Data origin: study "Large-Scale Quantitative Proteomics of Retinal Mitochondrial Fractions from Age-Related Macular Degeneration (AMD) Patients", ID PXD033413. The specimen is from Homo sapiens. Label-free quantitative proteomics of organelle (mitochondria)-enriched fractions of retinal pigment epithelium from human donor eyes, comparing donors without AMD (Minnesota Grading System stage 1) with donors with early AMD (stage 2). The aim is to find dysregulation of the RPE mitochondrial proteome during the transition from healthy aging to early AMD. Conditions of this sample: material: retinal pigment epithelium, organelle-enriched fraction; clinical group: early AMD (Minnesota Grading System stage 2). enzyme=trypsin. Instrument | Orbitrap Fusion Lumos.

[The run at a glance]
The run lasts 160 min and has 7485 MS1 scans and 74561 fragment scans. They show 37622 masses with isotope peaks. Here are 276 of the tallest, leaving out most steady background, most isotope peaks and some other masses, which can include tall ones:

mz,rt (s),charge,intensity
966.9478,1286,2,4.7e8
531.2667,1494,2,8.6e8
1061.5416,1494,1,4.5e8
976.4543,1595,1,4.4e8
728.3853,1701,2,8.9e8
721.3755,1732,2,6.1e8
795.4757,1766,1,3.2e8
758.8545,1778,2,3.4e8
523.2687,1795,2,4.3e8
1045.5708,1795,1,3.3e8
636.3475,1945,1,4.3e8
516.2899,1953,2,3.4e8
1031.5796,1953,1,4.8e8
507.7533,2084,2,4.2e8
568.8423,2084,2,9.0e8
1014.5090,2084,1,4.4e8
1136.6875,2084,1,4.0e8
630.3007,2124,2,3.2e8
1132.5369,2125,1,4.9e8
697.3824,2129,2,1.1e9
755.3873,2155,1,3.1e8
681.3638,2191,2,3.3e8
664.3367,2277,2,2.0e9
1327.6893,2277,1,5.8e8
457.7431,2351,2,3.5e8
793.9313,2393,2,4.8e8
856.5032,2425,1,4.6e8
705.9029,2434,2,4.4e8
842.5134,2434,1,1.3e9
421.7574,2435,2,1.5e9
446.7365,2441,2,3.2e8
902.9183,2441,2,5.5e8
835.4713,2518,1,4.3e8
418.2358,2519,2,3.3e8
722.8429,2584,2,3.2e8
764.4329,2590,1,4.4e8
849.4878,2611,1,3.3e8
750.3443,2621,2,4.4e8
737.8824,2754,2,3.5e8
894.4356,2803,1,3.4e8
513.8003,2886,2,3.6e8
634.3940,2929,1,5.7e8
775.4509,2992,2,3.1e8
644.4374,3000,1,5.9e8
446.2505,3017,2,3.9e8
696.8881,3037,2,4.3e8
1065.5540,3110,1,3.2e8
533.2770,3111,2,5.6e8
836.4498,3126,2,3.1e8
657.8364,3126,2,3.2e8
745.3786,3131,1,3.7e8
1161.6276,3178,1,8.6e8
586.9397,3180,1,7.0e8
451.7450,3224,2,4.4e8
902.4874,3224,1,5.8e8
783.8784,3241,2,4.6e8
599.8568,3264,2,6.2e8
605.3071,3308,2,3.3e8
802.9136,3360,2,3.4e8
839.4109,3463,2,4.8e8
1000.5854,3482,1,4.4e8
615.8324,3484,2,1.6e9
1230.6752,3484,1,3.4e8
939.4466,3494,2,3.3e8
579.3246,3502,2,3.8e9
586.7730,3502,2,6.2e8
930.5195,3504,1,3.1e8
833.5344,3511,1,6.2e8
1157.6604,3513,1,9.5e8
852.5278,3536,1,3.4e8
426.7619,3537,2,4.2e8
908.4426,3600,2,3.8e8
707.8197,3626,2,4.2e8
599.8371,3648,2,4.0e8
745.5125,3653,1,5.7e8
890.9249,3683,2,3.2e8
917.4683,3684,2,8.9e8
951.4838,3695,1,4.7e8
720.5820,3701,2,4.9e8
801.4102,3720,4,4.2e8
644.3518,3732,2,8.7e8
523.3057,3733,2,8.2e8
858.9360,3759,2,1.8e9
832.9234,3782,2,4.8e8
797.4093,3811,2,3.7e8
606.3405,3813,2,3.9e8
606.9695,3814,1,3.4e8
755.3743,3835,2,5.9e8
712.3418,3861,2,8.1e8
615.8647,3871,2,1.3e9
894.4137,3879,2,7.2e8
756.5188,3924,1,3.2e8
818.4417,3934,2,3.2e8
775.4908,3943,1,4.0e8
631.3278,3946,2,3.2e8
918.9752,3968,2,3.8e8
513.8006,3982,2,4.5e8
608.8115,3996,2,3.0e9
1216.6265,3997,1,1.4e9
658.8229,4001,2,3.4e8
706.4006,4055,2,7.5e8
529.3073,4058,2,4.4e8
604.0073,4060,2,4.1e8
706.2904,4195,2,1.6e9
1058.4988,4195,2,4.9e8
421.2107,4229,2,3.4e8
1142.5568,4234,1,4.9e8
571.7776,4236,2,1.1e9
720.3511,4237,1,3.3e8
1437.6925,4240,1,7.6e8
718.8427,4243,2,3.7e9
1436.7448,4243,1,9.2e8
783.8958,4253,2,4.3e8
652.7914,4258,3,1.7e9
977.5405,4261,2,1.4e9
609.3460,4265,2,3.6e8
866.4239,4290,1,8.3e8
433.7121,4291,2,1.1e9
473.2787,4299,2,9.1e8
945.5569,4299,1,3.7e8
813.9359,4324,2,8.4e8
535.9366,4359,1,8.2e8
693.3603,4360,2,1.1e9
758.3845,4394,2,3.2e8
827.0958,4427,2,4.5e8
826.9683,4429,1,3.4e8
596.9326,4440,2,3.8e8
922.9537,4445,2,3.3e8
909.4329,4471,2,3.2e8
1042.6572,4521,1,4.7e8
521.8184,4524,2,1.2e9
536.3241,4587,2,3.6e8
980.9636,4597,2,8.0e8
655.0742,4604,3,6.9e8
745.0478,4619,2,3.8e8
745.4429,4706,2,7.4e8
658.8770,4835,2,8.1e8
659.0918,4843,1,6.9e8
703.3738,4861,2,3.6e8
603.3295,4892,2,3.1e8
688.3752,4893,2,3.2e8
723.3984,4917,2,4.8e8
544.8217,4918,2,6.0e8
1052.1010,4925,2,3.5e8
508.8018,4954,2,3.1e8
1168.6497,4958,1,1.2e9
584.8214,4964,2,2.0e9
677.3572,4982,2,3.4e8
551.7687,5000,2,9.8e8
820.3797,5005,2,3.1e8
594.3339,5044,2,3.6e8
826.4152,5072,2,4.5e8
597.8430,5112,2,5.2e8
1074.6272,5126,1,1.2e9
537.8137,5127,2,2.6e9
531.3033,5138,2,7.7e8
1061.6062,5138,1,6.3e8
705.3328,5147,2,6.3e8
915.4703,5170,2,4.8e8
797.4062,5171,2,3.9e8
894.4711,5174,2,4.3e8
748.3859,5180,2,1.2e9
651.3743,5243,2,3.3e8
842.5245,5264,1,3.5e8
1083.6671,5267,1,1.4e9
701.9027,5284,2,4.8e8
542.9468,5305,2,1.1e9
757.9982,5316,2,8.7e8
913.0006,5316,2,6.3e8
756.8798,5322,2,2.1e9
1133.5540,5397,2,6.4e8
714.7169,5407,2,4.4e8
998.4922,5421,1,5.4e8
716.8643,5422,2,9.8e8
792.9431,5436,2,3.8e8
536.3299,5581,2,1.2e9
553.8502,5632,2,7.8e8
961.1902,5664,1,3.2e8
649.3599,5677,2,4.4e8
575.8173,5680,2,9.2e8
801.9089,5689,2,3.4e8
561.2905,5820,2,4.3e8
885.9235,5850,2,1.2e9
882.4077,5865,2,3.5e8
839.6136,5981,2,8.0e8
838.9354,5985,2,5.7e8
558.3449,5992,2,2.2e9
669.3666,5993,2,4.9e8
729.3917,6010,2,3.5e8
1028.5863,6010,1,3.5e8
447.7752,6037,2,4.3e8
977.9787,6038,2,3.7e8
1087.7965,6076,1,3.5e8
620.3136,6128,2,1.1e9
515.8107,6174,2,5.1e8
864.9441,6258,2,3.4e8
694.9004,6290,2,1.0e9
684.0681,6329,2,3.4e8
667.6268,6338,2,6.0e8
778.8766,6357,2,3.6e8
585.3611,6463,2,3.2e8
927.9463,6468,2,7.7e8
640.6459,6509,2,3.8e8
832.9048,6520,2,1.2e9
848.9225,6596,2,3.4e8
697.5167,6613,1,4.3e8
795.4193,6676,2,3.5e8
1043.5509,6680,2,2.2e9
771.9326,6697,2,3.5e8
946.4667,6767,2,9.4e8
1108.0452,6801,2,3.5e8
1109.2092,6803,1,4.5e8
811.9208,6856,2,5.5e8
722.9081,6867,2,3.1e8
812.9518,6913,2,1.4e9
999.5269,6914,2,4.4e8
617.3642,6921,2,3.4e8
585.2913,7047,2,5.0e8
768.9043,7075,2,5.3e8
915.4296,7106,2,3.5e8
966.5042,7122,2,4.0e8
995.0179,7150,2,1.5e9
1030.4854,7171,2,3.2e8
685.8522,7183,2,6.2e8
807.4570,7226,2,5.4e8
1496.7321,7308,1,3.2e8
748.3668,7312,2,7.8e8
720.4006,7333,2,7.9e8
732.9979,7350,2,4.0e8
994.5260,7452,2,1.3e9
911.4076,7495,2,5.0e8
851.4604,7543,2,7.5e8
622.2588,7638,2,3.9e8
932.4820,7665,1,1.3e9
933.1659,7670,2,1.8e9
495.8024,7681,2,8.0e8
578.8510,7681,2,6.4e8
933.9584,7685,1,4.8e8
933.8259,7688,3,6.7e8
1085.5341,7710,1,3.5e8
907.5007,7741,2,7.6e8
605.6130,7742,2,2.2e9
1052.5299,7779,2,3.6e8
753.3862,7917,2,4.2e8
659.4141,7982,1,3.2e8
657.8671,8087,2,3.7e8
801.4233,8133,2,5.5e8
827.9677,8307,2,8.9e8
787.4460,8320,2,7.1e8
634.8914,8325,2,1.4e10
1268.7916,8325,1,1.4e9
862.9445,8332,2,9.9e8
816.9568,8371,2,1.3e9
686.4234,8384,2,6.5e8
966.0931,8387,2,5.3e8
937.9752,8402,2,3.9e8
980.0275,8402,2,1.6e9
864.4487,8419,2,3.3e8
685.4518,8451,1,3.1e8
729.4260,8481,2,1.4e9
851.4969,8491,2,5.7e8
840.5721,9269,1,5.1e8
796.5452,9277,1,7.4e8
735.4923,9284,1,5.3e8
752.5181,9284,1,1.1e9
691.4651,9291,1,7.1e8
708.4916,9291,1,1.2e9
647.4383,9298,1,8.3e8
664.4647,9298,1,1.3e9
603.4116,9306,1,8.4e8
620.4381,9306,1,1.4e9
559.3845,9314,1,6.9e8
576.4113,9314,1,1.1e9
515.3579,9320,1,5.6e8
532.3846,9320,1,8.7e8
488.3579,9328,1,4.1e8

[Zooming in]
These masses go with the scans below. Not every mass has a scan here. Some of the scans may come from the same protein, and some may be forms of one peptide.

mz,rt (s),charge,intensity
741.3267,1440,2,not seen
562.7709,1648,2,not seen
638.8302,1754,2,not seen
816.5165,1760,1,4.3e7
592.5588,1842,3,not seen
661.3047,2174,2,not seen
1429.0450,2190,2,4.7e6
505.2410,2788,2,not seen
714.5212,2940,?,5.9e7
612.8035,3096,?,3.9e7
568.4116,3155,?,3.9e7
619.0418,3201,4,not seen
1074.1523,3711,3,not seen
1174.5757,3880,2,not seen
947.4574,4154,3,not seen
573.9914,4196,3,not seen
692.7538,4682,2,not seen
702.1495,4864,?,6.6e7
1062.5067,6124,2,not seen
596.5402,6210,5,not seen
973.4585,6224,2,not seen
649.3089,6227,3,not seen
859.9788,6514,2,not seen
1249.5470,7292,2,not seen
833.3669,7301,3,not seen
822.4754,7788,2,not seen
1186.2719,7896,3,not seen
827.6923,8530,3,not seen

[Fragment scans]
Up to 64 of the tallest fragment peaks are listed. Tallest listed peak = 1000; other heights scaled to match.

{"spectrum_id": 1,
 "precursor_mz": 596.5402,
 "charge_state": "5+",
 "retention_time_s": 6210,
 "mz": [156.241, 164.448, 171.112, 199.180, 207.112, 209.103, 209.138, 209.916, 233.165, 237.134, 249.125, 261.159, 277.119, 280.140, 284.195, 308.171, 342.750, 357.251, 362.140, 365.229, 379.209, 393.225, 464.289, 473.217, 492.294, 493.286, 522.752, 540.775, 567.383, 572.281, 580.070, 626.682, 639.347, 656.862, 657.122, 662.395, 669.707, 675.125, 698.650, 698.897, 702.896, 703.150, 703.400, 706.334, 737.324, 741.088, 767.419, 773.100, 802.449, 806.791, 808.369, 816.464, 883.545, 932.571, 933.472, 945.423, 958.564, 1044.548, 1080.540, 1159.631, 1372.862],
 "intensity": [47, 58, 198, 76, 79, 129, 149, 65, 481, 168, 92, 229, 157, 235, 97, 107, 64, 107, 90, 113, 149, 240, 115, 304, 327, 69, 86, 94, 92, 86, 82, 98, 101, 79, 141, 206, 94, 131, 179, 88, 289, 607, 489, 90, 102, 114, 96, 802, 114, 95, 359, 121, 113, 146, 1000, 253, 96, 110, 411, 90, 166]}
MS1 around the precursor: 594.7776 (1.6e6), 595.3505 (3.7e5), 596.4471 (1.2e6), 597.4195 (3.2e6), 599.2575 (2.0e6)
First choice: GILAAHVPTLQVLRPGLVVVHAEDGTTSK
How sure: 90%
Annotation: 737.324 = y7+; 808.369 = y8+; 945.423 = y9+; 473.217 = y9++; 522.752 = y10++; 572.281 = y11++; 626.682 = y18+++; 773.100 = y22+++; 171.112 = b2+; 284.195 = b3+; 662.395 = b7+; 280.140 = AAH internal; 308.171 = AHV internal; 379.209 = AAHV internal; 393.225 = LAAH internal

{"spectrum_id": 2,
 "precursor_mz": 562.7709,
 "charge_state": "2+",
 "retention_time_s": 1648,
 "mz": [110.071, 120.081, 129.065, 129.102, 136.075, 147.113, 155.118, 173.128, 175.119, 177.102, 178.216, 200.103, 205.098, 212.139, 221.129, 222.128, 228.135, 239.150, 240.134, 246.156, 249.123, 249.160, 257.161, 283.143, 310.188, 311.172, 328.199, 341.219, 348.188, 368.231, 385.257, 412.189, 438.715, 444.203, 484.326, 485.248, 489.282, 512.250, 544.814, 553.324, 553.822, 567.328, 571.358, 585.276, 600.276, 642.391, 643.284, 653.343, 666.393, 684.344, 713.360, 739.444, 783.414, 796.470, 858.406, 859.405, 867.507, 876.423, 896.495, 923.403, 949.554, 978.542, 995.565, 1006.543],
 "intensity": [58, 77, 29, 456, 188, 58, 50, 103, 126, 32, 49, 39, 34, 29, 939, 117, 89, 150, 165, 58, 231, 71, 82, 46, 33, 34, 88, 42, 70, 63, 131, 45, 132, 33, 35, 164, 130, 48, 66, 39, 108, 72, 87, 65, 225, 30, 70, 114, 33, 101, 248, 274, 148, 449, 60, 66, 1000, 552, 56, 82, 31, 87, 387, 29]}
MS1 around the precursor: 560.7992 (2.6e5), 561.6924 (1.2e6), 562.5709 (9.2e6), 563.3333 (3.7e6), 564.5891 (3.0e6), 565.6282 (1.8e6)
First choice: TFYIDHNSK
How sure: 99%
Annotation: 147.113 = y1+; 348.188 = y3+; 485.248 = y4+; 600.276 = y5+; 713.360 = y6+; 876.423 = y7+; 438.715 = y7++; 512.250 = y8++; 249.123 = b2+; 412.189 = b3+; 129.102 = y1-H2O+; 858.406 = y7-H2O+; 859.405 = y7-NH3+; 221.129 = a2+; 110.071 = H immonium; 120.081 = F immonium; 136.075 = Y immonium
Likely co-fragmented peptide: KQAGPASVPLR/2 at m/z 562.33, with 175.119 = y1+; 257.161 = b2+; 328.199 = b3+; 385.257 = y3+; 484.326 = y4+; 571.358 = y5+; 642.391 = y6+; 739.444 = y7+; 796.470 = y8+; 867.507 = y9+; 949.554 = b10+; 995.565 = y10+

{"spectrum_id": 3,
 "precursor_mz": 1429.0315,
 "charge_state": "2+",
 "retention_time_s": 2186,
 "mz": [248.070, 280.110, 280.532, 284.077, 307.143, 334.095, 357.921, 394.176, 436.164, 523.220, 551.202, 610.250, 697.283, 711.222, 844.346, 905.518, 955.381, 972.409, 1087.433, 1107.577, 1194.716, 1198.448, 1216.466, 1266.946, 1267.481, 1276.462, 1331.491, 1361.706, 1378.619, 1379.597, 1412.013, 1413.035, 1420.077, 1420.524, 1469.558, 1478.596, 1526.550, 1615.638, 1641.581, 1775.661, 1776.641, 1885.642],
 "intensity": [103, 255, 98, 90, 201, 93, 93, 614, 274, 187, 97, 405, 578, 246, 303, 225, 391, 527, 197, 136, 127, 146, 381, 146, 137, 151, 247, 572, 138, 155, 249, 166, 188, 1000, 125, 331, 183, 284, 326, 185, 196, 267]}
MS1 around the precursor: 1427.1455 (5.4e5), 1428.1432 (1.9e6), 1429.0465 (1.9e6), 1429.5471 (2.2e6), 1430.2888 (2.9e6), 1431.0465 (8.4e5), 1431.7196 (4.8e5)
First choice: C(cam)FQC(cam)DENKC(cam)HFDEDQFSSESC(cam)K
How sure: 99%
Annotation: 307.143 = y2+; 394.176 = y3+; 523.220 = y4+; 610.250 = y5+; 697.283 = y6+; 844.346 = y7+; 972.409 = y8+; 1087.433 = y9+; 1216.466 = y10+; 1331.491 = y11+; 1478.596 = y12+; 1615.638 = y13+; 1775.661 = y14+; 436.164 = b3+; 711.222 = b5+; 1526.550 = b11+; 1641.581 = b12+; 1885.642 = b14+; 955.381 = y8-NH3+; 1198.448 = y10-H2O+; 1266.946 = b20-H2O++; 280.110 = a2+; 1420.524 = precursor-NH3++; 248.070 = SC(cam) internal

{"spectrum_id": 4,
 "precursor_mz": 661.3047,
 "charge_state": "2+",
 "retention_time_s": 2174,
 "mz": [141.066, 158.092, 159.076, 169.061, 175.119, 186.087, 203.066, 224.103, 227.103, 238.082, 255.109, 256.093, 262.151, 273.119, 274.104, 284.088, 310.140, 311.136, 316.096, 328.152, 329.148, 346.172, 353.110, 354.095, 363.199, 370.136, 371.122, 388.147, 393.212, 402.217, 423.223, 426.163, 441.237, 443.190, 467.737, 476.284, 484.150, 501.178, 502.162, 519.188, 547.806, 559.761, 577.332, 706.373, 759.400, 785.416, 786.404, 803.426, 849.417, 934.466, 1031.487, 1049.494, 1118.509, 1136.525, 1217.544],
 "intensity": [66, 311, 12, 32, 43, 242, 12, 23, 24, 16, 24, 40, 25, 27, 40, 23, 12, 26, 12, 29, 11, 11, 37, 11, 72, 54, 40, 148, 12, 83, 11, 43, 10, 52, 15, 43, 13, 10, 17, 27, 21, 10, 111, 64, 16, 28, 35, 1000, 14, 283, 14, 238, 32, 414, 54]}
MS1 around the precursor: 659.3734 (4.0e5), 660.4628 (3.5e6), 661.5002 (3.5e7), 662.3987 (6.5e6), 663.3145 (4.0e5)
First choice: NASDMPETITSR
How sure: 99%
Annotation: 175.119 = y1+; 262.151 = y2+; 363.199 = y3+; 476.284 = y4+; 577.332 = y5+; 706.373 = y6+; 803.426 = y7+; 402.217 = y7++; 934.466 = y8+; 467.737 = y8++; 1049.494 = y9+; 1136.525 = y10+; 186.087 = b2+; 273.119 = b3+; 388.147 = b4+; 519.188 = b5+; 346.172 = y3-NH3+; 785.416 = y7-H2O+; 786.404 = y7-NH3+; 393.212 = y7-H2O++; 1031.487 = y9-H2O+; 1118.509 = y10-H2O+; 559.761 = y10-H2O++; 169.061 = b2-NH3+; 255.109 = b3-H2O+; 256.093 = b3-NH3+; 370.136 = b4-H2O+; 371.122 = b4-NH3+; 501.178 = b5-H2O+; 502.162 = b5-NH3+; 158.092 = a2+; 141.066 = AS-H2O internal; 159.076 = AS internal; 203.066 = SD internal; 227.103 = PE internal; 274.104 = ASD internal; 310.140 = PET-H2O internal; 328.152 = PET internal; 441.237 = PETI internal

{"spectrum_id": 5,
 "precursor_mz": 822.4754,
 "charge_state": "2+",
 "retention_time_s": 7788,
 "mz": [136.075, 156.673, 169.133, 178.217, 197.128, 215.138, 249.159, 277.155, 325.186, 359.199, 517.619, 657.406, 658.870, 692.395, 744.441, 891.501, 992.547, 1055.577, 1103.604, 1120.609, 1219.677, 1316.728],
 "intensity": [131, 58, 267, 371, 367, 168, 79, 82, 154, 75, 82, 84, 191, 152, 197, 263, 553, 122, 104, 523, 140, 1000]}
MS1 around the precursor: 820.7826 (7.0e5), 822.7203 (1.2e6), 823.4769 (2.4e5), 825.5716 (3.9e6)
First choice: ITIPVQTFSNLQIR(me)
How sure: 85%
Close rivals: another sequence or form (prob. 15%)
Annotation: 657.406 = y5+; 744.441 = y6+; 891.501 = y7+; 992.547 = y8+; 1120.609 = y9+; 1219.677 = y10+; 1316.728 = y11+; 658.870 = y11++; 215.138 = b2+; 197.128 = b2-H2O+; 325.186 = PVQ internal

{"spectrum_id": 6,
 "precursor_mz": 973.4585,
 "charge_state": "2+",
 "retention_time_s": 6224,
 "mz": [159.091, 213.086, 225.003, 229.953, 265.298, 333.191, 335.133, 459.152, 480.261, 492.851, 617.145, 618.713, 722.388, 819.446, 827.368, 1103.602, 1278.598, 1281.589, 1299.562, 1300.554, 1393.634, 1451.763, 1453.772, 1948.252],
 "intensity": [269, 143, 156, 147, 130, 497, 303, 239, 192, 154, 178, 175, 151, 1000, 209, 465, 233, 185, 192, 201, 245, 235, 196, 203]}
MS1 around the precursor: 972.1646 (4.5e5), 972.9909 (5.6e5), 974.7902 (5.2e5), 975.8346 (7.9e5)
First choice: NGYC(cam)PNHPVIQWFWK
How sure: 90%
Annotation: 333.191 = y2+; 480.261 = y3+; 1103.602 = y8+; 1451.763 = y11+; 335.133 = b3+; 159.091 = W immonium

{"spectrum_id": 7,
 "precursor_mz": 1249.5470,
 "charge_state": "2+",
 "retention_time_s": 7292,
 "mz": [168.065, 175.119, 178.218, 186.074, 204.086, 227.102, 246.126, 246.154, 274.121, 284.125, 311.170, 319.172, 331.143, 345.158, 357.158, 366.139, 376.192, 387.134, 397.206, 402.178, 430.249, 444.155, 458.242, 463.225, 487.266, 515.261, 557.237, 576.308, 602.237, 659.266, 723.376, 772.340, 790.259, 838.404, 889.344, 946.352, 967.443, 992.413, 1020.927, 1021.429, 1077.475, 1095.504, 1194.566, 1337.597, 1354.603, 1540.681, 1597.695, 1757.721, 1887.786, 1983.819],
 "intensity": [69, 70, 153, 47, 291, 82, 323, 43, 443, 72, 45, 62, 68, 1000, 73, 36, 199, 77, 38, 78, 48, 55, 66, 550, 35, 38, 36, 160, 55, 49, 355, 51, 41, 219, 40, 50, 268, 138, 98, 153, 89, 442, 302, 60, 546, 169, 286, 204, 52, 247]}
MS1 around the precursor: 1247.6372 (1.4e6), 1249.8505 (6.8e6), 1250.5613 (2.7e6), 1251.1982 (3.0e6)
First choice: C(cam)LALGPEC(cam)GWC(cam)VQEDFISGGSR
How sure: 99%
Annotation: 175.119 = y1+; 319.172 = y3+; 376.192 = y4+; 463.225 = y5+; 576.308 = y6+; 723.376 = y7+; 838.404 = y8+; 967.443 = y9+; 1095.504 = y10+; 1194.566 = y11+; 1354.603 = y12+; 1540.681 = y13+; 1597.695 = y14+; 1757.721 = y15+; 1983.819 = y17+; 992.413 = y17++; 1020.927 = y18++; 1077.475 = y19++; 274.121 = b2+; 345.158 = b3+; 458.242 = b4+; 515.261 = b5+; 246.126 = a2+; 430.249 = a4+; 487.266 = a5+; 227.102 = PE internal; 284.125 = GPE internal; 387.134 = PEC(cam) internal; 397.206 = LGPE internal; 444.155 = GPEC(cam) internal; 790.259 = PEC(cam)GWC(cam) internal; 1021.429 = y18++ 13C

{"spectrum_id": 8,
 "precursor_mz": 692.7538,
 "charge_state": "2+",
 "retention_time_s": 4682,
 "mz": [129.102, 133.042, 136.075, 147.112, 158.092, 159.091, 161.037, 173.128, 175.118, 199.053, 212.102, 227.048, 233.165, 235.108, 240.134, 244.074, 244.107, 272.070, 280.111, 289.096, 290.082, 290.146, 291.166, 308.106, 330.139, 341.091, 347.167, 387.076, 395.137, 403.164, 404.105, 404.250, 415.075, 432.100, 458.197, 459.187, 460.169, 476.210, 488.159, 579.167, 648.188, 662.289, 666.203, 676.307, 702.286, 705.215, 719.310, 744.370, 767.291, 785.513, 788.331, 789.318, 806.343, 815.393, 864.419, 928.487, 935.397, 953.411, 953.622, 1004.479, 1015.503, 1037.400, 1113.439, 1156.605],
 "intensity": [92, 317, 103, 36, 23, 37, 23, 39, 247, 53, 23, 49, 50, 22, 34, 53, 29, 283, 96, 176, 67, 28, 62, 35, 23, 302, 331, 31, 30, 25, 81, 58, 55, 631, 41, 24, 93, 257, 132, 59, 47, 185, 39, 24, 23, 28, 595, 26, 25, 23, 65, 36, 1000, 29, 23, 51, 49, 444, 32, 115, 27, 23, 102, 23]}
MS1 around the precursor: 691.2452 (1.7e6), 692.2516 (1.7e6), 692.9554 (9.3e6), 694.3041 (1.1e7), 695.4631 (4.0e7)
First choice: C(cam)Q(-nh3)C(cam)FSGWEGDR
How sure: 90%
Annotation: 175.118 = y1+; 290.146 = y2+; 347.167 = y3+; 476.210 = y4+; 662.289 = y5+; 719.310 = y6+; 806.343 = y7+; 953.411 = y8+; 1113.439 = y9+; 272.070 = b2+; 432.100 = b3+; 579.167 = b4+; 666.203 = b5+; 158.092 = y1-NH3+; 330.139 = y3-NH3+; 458.197 = y4-H2O+; 459.187 = y4-NH3+; 702.286 = y6-NH3+; 788.331 = y7-H2O+; 789.318 = y7-NH3+; 935.397 = y8-H2O+; 415.075 = b3-NH3+; 648.188 = b5-H2O+; 705.215 = b6-H2O+; 133.042 = a1+; 244.074 = a2+; 404.105 = a3+; 235.108 = FS internal; 244.107 = GW internal; 280.111 = C(cam)F-CO internal; 308.106 = C(cam)F internal; 395.137 = C(cam)FS internal; 159.091 = W immonium

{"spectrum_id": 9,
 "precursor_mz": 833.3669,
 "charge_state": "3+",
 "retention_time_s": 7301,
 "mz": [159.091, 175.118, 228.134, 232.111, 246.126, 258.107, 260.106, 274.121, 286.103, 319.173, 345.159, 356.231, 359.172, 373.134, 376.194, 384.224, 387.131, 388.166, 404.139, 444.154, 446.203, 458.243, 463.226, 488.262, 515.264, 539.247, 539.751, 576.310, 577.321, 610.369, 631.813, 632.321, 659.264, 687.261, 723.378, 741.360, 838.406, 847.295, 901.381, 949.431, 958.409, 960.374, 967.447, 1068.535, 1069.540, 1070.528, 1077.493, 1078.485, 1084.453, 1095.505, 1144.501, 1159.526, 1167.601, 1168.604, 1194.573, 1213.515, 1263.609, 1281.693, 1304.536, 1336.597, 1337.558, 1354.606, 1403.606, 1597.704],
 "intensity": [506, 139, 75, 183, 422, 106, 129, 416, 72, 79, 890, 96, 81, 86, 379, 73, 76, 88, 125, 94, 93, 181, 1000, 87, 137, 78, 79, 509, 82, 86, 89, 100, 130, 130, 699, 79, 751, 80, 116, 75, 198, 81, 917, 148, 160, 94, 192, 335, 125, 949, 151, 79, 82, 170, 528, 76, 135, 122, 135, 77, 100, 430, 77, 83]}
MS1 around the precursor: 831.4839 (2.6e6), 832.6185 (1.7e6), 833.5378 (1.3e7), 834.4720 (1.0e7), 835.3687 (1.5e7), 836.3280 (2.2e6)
Same neutral mass as scan 7, in a different charge state and at about the same time. The peaks in common include that scan's y6+, y7+, y8+, y9+, y10+, y11+, y12+ and y14+.
First choice: C(cam)LALGPEC(cam)GWC(cam)VQEDFISGGSR
How sure: 99%
Annotation: 175.118 = y1+; 319.173 = y3+; 376.194 = y4+; 463.226 = y5+; 576.310 = y6+; 723.378 = y7+; 838.406 = y8+; 967.447 = y9+; 1095.505 = y10+; 1194.573 = y11+; 1354.606 = y12+; 1597.704 = y14+; 274.121 = b2+; 345.159 = b3+; 458.243 = b4+; 515.264 = b5+; 741.360 = b7+; 958.409 = b9+; 1144.501 = b10+; 359.172 = y4-NH3+; 446.203 = y5-NH3+; 949.431 = y9-H2O+; 1078.485 = y10-NH3+; 539.247 = y10-H2O++; 1336.597 = y12-H2O+; 246.126 = a2+; 228.134 = VQ internal; 232.111 = C(cam)V-CO internal; 258.107 = QE internal; 260.106 = C(cam)V internal; 373.134 = QED internal; 387.131 = PEC(cam) internal; 388.166 = C(cam)VQ internal; 404.139 = C(cam)GW internal; 444.154 = GPEC(cam) internal; 159.091 = W immonium; 539.751 = y10-H2O++ 13C

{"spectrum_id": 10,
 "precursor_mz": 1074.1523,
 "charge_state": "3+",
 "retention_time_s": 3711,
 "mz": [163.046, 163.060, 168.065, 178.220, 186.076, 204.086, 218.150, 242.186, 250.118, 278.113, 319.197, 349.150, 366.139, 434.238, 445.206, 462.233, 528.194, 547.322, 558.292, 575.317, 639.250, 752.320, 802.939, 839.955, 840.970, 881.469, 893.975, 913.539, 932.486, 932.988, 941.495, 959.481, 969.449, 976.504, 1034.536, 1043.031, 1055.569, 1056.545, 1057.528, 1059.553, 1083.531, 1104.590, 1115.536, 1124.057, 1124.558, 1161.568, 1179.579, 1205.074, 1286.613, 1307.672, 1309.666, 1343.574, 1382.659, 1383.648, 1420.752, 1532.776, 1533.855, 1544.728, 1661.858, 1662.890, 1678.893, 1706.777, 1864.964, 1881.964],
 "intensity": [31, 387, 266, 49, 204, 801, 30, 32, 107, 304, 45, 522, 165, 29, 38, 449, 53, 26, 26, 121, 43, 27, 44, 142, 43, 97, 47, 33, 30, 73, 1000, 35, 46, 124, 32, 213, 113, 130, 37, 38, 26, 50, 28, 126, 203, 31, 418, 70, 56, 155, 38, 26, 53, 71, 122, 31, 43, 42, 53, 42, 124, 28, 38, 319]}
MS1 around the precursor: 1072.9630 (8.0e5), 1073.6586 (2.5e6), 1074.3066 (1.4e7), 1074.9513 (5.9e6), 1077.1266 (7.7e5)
First choice: NYAIIKPIGFN(HexNAc2Hex7)ETAK isolated at M+1
How sure: 90%
Annotation: 218.150 = y2+; 319.197 = y3+; 976.504 = y9+; 1104.590 = y10+; 278.113 = b2+; 349.150 = b3+; 462.233 = b4+; 575.317 = b5+; 913.539 = b8+; 959.481 = y9-NH3+; 445.206 = b4-NH3+; 558.292 = b5-NH3+; 250.118 = a2+; 434.238 = a4+; 547.322 = a5+; 168.065 = HexNAc-2H2O oxonium; 186.076 = HexNAc-H2O oxonium; 204.086 = HexNAc oxonium; 366.139 = HexHexNAc oxonium; 528.194 = Hex2HexNAc oxonium; 839.955 = Y0++; 941.495 = Y1++; 1043.031 = Y2++; 1124.057 = Y3++; 242.186 = IK internal; 1124.558 = Y3++ 13C

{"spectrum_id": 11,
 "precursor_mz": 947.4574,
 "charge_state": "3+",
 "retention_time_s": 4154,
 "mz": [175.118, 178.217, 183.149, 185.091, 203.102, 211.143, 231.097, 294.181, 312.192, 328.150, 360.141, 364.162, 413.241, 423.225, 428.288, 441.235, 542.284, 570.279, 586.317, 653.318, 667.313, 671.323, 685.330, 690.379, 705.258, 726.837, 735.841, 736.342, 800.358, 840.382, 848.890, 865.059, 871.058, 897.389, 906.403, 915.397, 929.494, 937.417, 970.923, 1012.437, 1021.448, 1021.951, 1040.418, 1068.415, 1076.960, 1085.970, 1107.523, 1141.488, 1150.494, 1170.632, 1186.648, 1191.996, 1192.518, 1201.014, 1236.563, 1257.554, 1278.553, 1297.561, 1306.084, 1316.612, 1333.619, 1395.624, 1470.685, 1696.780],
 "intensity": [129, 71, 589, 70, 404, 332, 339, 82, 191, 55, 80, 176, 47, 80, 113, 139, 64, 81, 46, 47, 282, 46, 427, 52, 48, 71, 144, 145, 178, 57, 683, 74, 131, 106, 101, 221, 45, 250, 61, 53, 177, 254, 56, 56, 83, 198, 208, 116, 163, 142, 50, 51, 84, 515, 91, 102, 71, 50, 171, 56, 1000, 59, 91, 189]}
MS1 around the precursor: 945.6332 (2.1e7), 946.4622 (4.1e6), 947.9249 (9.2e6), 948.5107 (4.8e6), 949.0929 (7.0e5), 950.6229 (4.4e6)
First choice: none found
A peptide near this m/z would explain some peaks: TEPLTEETEDPEHPEGIHDSFFER/3 at m/z 947.75, with 175.118 = y1+; 231.097 = b2+; 328.150 = b3+; 441.235 = b4+; 542.284 = b5+; 671.323 = b6+; 685.330 = y5+; 800.358 = y6+; 937.417 = y7+; 1107.523 = y9+; 1236.563 = y10+; 1333.619 = y11+; 1470.685 = y12+; 1696.780 = y14+

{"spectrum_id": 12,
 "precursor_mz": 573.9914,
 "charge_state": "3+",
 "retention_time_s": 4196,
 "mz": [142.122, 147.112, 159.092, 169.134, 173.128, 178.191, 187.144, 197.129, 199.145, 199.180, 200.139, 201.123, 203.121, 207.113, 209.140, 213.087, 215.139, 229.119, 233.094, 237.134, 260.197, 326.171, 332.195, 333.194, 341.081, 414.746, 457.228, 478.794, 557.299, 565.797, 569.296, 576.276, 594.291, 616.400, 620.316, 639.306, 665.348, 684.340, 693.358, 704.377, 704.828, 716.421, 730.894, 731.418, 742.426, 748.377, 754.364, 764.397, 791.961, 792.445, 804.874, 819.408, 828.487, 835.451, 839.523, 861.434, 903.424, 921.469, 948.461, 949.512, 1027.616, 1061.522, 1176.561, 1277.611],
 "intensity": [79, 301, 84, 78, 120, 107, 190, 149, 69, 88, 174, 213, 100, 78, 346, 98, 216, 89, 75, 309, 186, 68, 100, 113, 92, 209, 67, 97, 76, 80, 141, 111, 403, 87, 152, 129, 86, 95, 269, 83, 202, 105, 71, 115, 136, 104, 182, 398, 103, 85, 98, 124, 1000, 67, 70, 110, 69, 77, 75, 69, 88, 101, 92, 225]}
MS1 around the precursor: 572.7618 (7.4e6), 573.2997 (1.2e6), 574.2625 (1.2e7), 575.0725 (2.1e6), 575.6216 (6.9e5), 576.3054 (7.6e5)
First choice: HVELDVAKPDLTAALK
How sure: 99%
Annotation: 147.112 = y1+; 260.197 = y2+; 616.400 = y6+; 828.487 = y8+; 414.746 = y8++; 478.794 = y9++; 1027.616 = y10+; 742.426 = y14++; 791.961 = y15++; 237.134 = b2+; 594.291 = b5+; 693.358 = b6+; 764.397 = b7+; 730.894 = b14++; 576.276 = b5-H2O+; 209.140 = a2+; 187.144 = LT-CO internal; 197.129 = LT-H2O internal; 200.139 = AK internal; 201.123 = VE-CO internal; 213.087 = PD internal; 215.139 = LT internal; 229.119 = VE internal; 326.171 = PDL internal; 457.228 = VELD internal; 569.296 = PDLTAA internal

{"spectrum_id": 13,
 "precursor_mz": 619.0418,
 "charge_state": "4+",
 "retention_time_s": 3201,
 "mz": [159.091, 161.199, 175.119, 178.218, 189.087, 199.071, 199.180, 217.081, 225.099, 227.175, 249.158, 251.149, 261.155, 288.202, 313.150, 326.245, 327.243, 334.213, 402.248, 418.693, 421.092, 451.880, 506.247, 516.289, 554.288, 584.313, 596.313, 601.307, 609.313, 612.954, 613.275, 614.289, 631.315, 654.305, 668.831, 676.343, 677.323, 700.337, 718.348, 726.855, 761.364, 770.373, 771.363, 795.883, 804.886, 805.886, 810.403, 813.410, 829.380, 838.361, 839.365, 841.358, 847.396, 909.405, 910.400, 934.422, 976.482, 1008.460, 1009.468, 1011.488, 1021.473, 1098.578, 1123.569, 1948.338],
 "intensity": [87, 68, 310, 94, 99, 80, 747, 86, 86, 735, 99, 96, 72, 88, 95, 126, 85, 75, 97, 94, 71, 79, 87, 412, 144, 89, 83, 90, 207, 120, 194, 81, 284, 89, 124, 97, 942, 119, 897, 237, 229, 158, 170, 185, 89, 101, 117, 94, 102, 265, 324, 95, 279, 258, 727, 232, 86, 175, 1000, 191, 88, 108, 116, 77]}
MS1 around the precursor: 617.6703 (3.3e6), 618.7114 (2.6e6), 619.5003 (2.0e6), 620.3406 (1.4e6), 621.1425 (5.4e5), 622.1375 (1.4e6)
First choice: TTQWHRPSLMDVSSESDNNIR
How sure: 99%
Annotation: 175.119 = y1+; 288.202 = y2+; 402.248 = y3+; 516.289 = y4+; 631.315 = y5+; 718.348 = y6+; 847.396 = y7+; 934.422 = y8+; 654.305 = b5+; 810.403 = b6+; 554.288 = b9++; 677.323 = b11++; 451.880 = b11+++; 726.855 = b12++; 770.373 = b13++; 614.289 = y5-NH3+; 700.337 = y6-H2O+; 829.380 = y7-H2O+; 313.150 = b3-H2O+; 976.482 = b8-H2O+; 761.364 = b13-H2O++; 804.886 = b14-H2O++; 189.087 = SE-CO internal; 199.071 = SE-H2O internal; 217.081 = SE internal; 159.091 = W immonium

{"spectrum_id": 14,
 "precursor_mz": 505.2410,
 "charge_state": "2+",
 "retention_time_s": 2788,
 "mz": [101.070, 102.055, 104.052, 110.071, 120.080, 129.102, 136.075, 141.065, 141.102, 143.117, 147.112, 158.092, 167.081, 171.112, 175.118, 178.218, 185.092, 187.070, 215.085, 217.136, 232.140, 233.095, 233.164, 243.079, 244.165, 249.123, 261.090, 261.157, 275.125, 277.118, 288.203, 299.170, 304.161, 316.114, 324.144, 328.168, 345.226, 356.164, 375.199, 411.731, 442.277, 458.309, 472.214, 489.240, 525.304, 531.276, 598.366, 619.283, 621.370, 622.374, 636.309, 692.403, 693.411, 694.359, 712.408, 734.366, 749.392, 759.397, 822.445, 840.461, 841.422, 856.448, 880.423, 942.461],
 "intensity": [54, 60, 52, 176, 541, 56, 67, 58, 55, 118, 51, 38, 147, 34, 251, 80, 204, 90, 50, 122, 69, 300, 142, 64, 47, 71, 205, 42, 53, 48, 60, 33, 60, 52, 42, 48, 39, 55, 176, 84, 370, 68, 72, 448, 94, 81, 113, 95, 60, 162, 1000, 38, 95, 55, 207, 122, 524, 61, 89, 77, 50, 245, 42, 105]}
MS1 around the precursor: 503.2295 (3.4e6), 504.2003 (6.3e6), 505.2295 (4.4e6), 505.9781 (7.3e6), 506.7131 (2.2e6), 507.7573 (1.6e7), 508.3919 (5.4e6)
First choice: EMIFNAER
How sure: 99%
Annotation: 175.118 = y1+; 304.161 = y2+; 375.199 = y3+; 489.240 = y4+; 636.309 = y5+; 749.392 = y6+; 261.090 = b2+; 158.092 = y1-NH3+; 472.214 = y4-NH3+; 619.283 = y5-NH3+; 243.079 = b2-H2O+; 356.164 = b3-H2O+; 102.055 = a1+; 233.095 = a2+; 233.164 = IF-CO internal; 261.157 = IF internal; 104.052 = M immonium; 120.080 = F immonium
Likely co-fragmented peptide: ADEAYLIGR/2 at m/z 504.26, with 187.070 = b2+; 232.140 = y2+; 316.114 = b3+; 345.226 = y3+; 458.309 = y4+; 621.370 = y5+; 692.403 = y6+

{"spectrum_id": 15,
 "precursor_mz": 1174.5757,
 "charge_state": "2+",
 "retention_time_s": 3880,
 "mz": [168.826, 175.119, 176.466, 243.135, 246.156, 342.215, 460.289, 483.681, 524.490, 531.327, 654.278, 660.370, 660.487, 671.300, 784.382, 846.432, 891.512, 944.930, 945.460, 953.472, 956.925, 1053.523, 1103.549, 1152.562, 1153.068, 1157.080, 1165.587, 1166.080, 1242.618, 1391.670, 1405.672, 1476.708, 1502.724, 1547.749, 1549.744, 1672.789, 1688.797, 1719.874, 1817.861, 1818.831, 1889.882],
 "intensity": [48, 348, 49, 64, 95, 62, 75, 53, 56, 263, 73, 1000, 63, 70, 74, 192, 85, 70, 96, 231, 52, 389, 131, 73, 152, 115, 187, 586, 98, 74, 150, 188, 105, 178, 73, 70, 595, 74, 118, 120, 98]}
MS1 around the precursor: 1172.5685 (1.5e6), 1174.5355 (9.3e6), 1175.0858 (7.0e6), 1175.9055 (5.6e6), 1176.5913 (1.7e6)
First choice: LEAENNLAAYRQEADEATLAR
How sure: 99%
Annotation: 175.119 = y1+; 246.156 = y2+; 460.289 = y4+; 531.327 = y5+; 660.370 = y6+; 846.432 = y8+; 1103.549 = y10+; 953.472 = y17++; 1053.523 = y19++; 243.135 = b2+; 671.300 = b6+; 784.382 = b7+; 1502.724 = b13+; 1688.797 = b15+; 1817.861 = b16+; 944.930 = b17++; 342.215 = y3-NH3+; 1242.618 = y11-NH3+; 1405.672 = y12-NH3+; 1476.708 = y13-NH3+; 1547.749 = y14-NH3+; 654.278 = b6-NH3+; 1165.587 = precursor-H2O++; 1166.080 = precursor-NH3++

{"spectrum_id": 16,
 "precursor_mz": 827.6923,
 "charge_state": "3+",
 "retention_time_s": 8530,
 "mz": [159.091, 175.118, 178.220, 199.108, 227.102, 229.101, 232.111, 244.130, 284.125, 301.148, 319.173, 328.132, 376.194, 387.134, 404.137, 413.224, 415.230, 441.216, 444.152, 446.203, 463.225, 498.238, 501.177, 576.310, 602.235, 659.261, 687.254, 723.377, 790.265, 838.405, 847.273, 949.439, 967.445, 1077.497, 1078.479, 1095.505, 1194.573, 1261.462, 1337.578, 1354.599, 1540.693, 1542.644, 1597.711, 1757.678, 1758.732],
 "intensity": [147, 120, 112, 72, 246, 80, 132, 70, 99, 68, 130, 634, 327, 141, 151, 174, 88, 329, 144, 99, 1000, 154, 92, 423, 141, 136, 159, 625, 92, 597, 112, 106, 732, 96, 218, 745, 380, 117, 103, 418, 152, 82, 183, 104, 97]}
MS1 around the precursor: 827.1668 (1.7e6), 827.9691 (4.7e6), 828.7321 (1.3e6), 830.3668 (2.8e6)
Compared with scan 9, this peptide measures about 17.02 Da lighter. Shared peaks include scan 9's y6+, y7+, y8+, y9+, y10+, y11+, y12+ and y14+. Moved by the same mass: that scan's b3+ to 328.132, b4+ to 441.216, b5+ to 498.238.
First choice: C(pyrocam)LALGPEC(cam)GWC(cam)VQEDFISGGSR
How sure: 70%
Close rivals: another sequence or form (prob. 30%)
Annotation: 175.118 = y1+; 319.173 = y3+; 376.194 = y4+; 463.225 = y5+; 576.310 = y6+; 723.377 = y7+; 838.405 = y8+; 967.445 = y9+; 1095.505 = y10+; 1194.573 = y11+; 1354.599 = y12+; 1540.693 = y13+; 1597.711 = y14+; 328.132 = b3+; 441.216 = b4+; 498.238 = b5+; 446.203 = y5-NH3+; 949.439 = y9-H2O+; 1077.497 = y10-H2O+; 1078.479 = y10-NH3+; 1337.578 = y12-NH3+; 229.101 = a2+; 413.224 = a4+; 199.108 = PE-CO internal; 227.102 = PE internal; 284.125 = GPE internal; 387.134 = PEC(cam) internal; 404.137 = C(cam)GW internal; 444.152 = GPEC(cam) internal; 790.265 = PEC(cam)GWC(cam) internal; 159.091 = W immonium

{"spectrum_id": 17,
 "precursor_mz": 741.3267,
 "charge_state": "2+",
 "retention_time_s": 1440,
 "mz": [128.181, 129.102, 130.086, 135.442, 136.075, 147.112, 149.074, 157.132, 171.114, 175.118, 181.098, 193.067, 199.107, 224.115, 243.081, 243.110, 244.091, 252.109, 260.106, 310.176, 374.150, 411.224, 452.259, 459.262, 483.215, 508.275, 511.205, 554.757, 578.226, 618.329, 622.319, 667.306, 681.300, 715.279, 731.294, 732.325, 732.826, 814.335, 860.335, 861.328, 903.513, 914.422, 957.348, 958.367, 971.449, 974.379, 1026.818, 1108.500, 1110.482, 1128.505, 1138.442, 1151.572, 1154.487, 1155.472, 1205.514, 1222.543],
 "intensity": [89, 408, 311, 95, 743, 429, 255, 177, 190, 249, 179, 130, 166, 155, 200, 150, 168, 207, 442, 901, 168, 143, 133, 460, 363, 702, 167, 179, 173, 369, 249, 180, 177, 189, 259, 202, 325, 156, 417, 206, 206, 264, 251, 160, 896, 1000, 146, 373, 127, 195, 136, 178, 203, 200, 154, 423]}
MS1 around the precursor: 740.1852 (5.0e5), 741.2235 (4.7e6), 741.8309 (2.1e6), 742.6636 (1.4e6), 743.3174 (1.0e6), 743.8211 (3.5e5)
First choice: MQNHGYENPTYK
How sure: 99%
Annotation: 147.112 = y1+; 310.176 = y2+; 411.224 = y3+; 508.275 = y4+; 622.319 = y5+; 914.422 = y7+; 971.449 = y8+; 1108.500 = y9+; 554.757 = y9++; 1222.543 = y10+; 260.106 = b2+; 374.150 = b3+; 511.205 = b4+; 731.294 = b6+; 860.335 = b7+; 974.379 = b8+; 129.102 = y1-H2O+; 130.086 = y1-NH3+; 1205.514 = y10-NH3+; 243.081 = b2-NH3+; 957.348 = b8-NH3+; 578.226 = b10-NH3++; 483.215 = a4+; 732.325 = precursor-H2O++; 171.114 = PT-CO internal; 181.098 = PT-H2O internal; 199.107 = PT internal; 224.115 = NH-CO internal; 243.110 = QN internal; 244.091 = EN internal; 252.109 = NH internal; 136.075 = Y immonium; 732.826 = precursor-H2O++ 13C

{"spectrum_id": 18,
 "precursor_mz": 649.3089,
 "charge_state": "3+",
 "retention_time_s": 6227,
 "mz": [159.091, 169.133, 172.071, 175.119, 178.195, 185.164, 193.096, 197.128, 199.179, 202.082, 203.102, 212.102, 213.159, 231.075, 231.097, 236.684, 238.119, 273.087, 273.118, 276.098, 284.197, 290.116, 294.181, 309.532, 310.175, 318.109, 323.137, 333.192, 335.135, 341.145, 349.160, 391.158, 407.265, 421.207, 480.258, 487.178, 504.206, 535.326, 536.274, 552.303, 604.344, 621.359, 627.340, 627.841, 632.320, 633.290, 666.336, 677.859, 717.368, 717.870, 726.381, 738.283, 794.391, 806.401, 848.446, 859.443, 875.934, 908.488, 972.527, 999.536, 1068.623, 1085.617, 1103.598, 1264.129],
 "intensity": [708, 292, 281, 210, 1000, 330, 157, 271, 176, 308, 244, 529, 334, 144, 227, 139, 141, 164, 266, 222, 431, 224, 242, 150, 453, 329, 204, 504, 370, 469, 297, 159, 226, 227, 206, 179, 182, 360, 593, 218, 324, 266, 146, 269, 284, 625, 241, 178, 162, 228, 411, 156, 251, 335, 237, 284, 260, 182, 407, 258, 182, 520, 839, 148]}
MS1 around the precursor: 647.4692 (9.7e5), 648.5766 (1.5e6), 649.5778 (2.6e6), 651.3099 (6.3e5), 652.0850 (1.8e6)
Same neutral mass as scan 6, in a different charge state and at about the same time. The peaks in common include scan 6's b3+, y2+, y3+ and y8+.
First choice: NGYC(cam)PNHPVIQWFWK
How sure: 99%
Annotation: 333.192 = y2+; 480.258 = y3+; 666.336 = y4+; 794.391 = y5+; 1103.598 = y8+; 552.303 = y8++; 677.859 = y10++; 726.381 = y11++; 806.401 = y12++; 172.071 = b2+; 335.135 = b3+; 717.870 = y11-NH3++; 318.109 = b3-NH3+; 349.160 = PNH internal; 159.091 = W immonium

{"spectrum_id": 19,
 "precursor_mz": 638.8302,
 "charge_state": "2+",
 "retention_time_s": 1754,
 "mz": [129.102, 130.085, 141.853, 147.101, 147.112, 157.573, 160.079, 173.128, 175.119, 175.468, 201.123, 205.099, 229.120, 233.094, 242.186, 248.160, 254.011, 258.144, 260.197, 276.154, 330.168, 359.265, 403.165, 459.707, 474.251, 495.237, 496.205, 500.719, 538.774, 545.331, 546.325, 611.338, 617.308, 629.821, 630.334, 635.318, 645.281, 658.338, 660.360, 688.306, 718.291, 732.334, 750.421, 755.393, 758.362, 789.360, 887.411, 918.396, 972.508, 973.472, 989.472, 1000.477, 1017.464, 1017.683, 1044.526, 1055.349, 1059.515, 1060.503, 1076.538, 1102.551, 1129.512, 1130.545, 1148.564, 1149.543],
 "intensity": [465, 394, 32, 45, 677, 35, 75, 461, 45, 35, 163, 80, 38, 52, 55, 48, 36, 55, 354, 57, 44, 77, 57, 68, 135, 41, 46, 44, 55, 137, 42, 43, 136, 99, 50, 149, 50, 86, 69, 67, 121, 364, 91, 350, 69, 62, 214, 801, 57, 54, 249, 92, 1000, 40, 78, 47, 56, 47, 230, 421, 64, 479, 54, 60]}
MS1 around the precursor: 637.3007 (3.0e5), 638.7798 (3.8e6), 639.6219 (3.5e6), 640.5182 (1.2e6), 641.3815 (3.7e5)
First choice: TVEMRDGEVIK
How sure: 99%
Annotation: 147.112 = y1+; 260.197 = y2+; 359.265 = y3+; 545.331 = y5+; 660.360 = y6+; 474.251 = y8++; 1076.538 = y9+; 538.774 = y9++; 201.123 = b2+; 330.168 = b3+; 617.308 = b5+; 732.334 = b6+; 789.360 = b7+; 918.396 = b8+; 459.707 = b8++; 1017.464 = b9+; 1130.545 = b10+; 129.102 = y1-H2O+; 130.085 = y1-NH3+; 242.186 = y2-H2O+; 1059.515 = y9-NH3+; 500.719 = b9-NH3++; 173.128 = a2+; 989.472 = a9+; 1102.551 = a10+; 629.821 = precursor-H2O++; 229.120 = VE internal

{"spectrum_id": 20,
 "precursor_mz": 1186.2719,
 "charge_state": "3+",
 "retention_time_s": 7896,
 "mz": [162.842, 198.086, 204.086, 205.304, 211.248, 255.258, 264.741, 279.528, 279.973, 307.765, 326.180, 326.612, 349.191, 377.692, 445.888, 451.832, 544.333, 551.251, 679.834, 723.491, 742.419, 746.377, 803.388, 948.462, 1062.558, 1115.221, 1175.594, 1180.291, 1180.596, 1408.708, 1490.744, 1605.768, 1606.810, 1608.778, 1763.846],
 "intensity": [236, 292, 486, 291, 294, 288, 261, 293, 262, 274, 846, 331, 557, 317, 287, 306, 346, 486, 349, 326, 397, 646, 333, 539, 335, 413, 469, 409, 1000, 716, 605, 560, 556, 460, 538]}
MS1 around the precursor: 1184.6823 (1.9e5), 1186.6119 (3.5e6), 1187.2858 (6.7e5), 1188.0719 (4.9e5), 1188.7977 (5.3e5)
First choice: QSKPVTTPEEIAQVATISANGDKEIGN(deam)IISDAMK
How sure: 30%
Close rivals: QSKPVTTPEEIAQVATISAN(deam)GDKEIGNIISDAMK (prob. 25%); another sequence or form (prob. 45%)
Too few site-determining ions to place the modification firmly.
Annotation (top candidate): 349.191 = y3+; 551.251 = y5+; 1062.558 = y10+; 746.377 = y14++; 1605.768 = y15+; 803.388 = y15++; 1763.846 = y17+; 742.419 = b7+; 198.086 = b2-H2O+; 326.180 = b3-H2O+; 1180.291 = precursor-H2O+++; 1180.596 = precursor-NH3+++

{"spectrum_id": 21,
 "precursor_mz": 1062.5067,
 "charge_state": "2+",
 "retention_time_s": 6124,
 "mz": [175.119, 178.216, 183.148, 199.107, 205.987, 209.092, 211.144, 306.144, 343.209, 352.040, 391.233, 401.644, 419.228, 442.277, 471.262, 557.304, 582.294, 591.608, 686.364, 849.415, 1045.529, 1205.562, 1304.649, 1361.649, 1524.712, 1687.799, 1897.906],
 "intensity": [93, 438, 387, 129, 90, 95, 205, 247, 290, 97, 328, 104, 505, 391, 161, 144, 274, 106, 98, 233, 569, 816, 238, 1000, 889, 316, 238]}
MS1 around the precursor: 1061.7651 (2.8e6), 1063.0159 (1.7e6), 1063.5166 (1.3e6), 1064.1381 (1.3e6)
First choice: EPPLYYGVC(cam)PVYEDVPAR
How sure: 99%
Annotation: 175.119 = y1+; 343.209 = y3+; 442.277 = y4+; 557.304 = y5+; 849.415 = y7+; 1045.529 = y9+; 1205.562 = y10+; 1361.649 = y12+; 1524.712 = y13+; 1687.799 = y14+; 1897.906 = y16+; 209.092 = b2-H2O+; 306.144 = b3-H2O+; 419.228 = b4-H2O+; 582.294 = b5-H2O+; 199.107 = a2+; 183.148 = PL-CO internal; 211.144 = PL internal; 471.262 = PPLY internal

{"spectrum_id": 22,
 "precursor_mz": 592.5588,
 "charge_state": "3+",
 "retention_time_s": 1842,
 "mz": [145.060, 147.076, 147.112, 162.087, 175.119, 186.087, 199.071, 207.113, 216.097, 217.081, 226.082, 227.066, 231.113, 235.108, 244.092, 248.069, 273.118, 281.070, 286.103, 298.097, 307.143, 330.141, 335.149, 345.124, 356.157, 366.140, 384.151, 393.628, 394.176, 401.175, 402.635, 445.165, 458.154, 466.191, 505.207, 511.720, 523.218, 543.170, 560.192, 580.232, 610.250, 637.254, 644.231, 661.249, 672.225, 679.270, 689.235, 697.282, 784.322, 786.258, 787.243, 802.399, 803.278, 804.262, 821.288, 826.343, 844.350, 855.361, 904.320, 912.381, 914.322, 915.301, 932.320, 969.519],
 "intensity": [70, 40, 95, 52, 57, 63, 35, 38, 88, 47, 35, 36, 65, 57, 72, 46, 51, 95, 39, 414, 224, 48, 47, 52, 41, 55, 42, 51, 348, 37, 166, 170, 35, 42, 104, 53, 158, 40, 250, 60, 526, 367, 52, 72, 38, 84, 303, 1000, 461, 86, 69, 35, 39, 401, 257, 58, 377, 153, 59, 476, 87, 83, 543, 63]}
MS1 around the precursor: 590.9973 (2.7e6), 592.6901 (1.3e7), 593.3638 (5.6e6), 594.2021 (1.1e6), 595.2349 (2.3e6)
Relative to scan 3, this peptide measures about 1081.39 Da lighter. The peaks in common include that scan's y2+, y3+, y4+, y5+, y6+ and y7+. Shifted by that mass: that scan's b11+ to 445.165 (b3+ here), b12+ to 560.192 (b4+ here), b14+ to 804.262 (b6+ here).
First choice: C(cam)HFDEDQFSSESC(cam)K
How sure: 99%
Annotation: 147.112 = y1+; 307.143 = y2+; 394.176 = y3+; 523.218 = y4+; 610.250 = y5+; 697.282 = y6+; 844.350 = y7+; 298.097 = b2+; 445.165 = b3+; 560.192 = b4+; 689.235 = b5+; 345.124 = b5++; 804.262 = b6+; 402.635 = b6++; 932.320 = b7+; 505.207 = y4-H2O+; 679.270 = y6-H2O+; 826.343 = y7-H2O+; 786.258 = b6-H2O+; 393.628 = b6-H2O++; 915.301 = b7-NH3+; 458.154 = b7-NH3++; 904.320 = a7+; 199.071 = SE-H2O internal; 207.113 = FS-CO internal; 216.097 = DQ-CO internal; 217.081 = SE internal; 235.108 = FS internal; 244.092 = DQ internal; 248.069 = SC(cam) internal

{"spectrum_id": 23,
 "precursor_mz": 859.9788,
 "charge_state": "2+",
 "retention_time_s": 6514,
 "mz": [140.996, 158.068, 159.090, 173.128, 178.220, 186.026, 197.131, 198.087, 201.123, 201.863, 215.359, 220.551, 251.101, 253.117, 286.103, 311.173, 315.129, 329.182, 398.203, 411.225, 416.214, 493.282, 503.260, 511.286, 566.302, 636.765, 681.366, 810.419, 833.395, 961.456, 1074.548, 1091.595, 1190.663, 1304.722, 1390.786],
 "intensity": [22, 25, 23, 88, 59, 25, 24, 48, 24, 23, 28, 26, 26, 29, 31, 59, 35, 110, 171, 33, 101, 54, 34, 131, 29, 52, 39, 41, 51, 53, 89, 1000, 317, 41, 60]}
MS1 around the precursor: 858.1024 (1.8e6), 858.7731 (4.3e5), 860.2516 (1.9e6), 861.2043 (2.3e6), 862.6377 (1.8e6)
First choice: SIQSIVPALEIANAHR
How sure: 90%
Annotation: 810.419 = y7+; 1091.595 = y10+; 1190.663 = y11+; 1390.786 = y13+; 201.123 = b2+; 329.182 = b3+; 416.214 = b4+; 311.173 = b3-H2O+; 398.203 = b4-H2O+; 511.286 = b5-H2O+; 173.128 = a2+; 411.225 = PALE internal

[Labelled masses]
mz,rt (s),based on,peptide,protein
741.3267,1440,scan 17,MQNHGYENPTYK,APLP2
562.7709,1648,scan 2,TFYIDHNSK,NEDD4L
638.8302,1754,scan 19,TVEMRDGEVIK,GFAP
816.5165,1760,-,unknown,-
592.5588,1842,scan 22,C(cam)HFDEDQFSSESC(cam)K,ITGB8
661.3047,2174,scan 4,NASDMPETITSR,HM13
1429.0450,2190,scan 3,C(cam)FQC(cam)DENKC(cam)HFDEDQFSSESC(cam)K,ITGB8
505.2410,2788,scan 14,EMIFNAER,APLP2
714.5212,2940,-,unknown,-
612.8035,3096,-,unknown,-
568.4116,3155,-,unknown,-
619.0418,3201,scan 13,TTQWHRPSLMDVSSESDNNIR,NEDD4L
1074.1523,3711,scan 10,NYAIIKPIGFN(HexNAc2Hex7)ETAK isolated at M+1,ITGB8
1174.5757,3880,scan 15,LEAENNLAAYRQEADEATLAR,GFAP
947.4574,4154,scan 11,unknown,-
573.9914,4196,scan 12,HVELDVAKPDLTAALK,GFAP
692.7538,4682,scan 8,C(cam)Q(-nh3)C(cam)FSGWEGDR,ITGB8
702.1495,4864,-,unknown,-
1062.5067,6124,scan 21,EPPLYYGVC(cam)PVYEDVPAR,ANKLE2
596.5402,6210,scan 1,GILAAHVPTLQVLRPGLVVVHAEDGTTSK,ATP5F1D
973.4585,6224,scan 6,NGYC(cam)PNHPVIQWFWK,NEDD4L
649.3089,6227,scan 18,NGYC(cam)PNHPVIQWFWK,NEDD4L
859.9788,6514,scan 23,SIQSIVPALEIANAHR,HSPD1
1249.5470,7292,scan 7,C(cam)LALGPEC(cam)GWC(cam)VQEDFISGGSR,ITGB8
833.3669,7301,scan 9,C(cam)LALGPEC(cam)GWC(cam)VQEDFISGGSR,ITGB8
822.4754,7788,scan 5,ITIPVQTFSNLQIR(me),GFAP
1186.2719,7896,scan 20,QSKPVTTPEEIAQVATISANGDKEIGN(deam)IISDAMK (only a guess),"HSPD1, if the peptide is right"
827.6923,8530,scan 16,C(pyrocam)LALGPEC(cam)GWC(cam)VQEDFISGGSR (uncertain),"ITGB8, if the peptide is right"

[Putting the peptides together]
- Scans 2, 6, 13 and 18: 3 peptides of E3 ubiquitin-protein ligase NEDD4-like (NEDD4L, Q96PU5). These scans cover residues 218-238, 564-572 and 871-885 of its 975 residues.
- Scans 3, 7, 8, 9, 10 and 22: 5 peptides of Integrin beta-8 (ITGB8, P26012). These scans cover residues 58-79, 446-460, 491-512 and 572-582 of its 769 residues. Scan 16 may belong here too.
- Scans 5, 12, 15 and 19: 4 peptides of Glial fibrillary acidic protein (GFAP, P14136). These scans cover residues 163-183, 221-236, 377-390 and 412-422 of its 432 residues.
- Scans 14 and 17: 2 peptides of Amyloid beta precursor like protein 2 (APLP2, Q06481). These scans cover residues 663-670 and 745-756 of its 763 residues.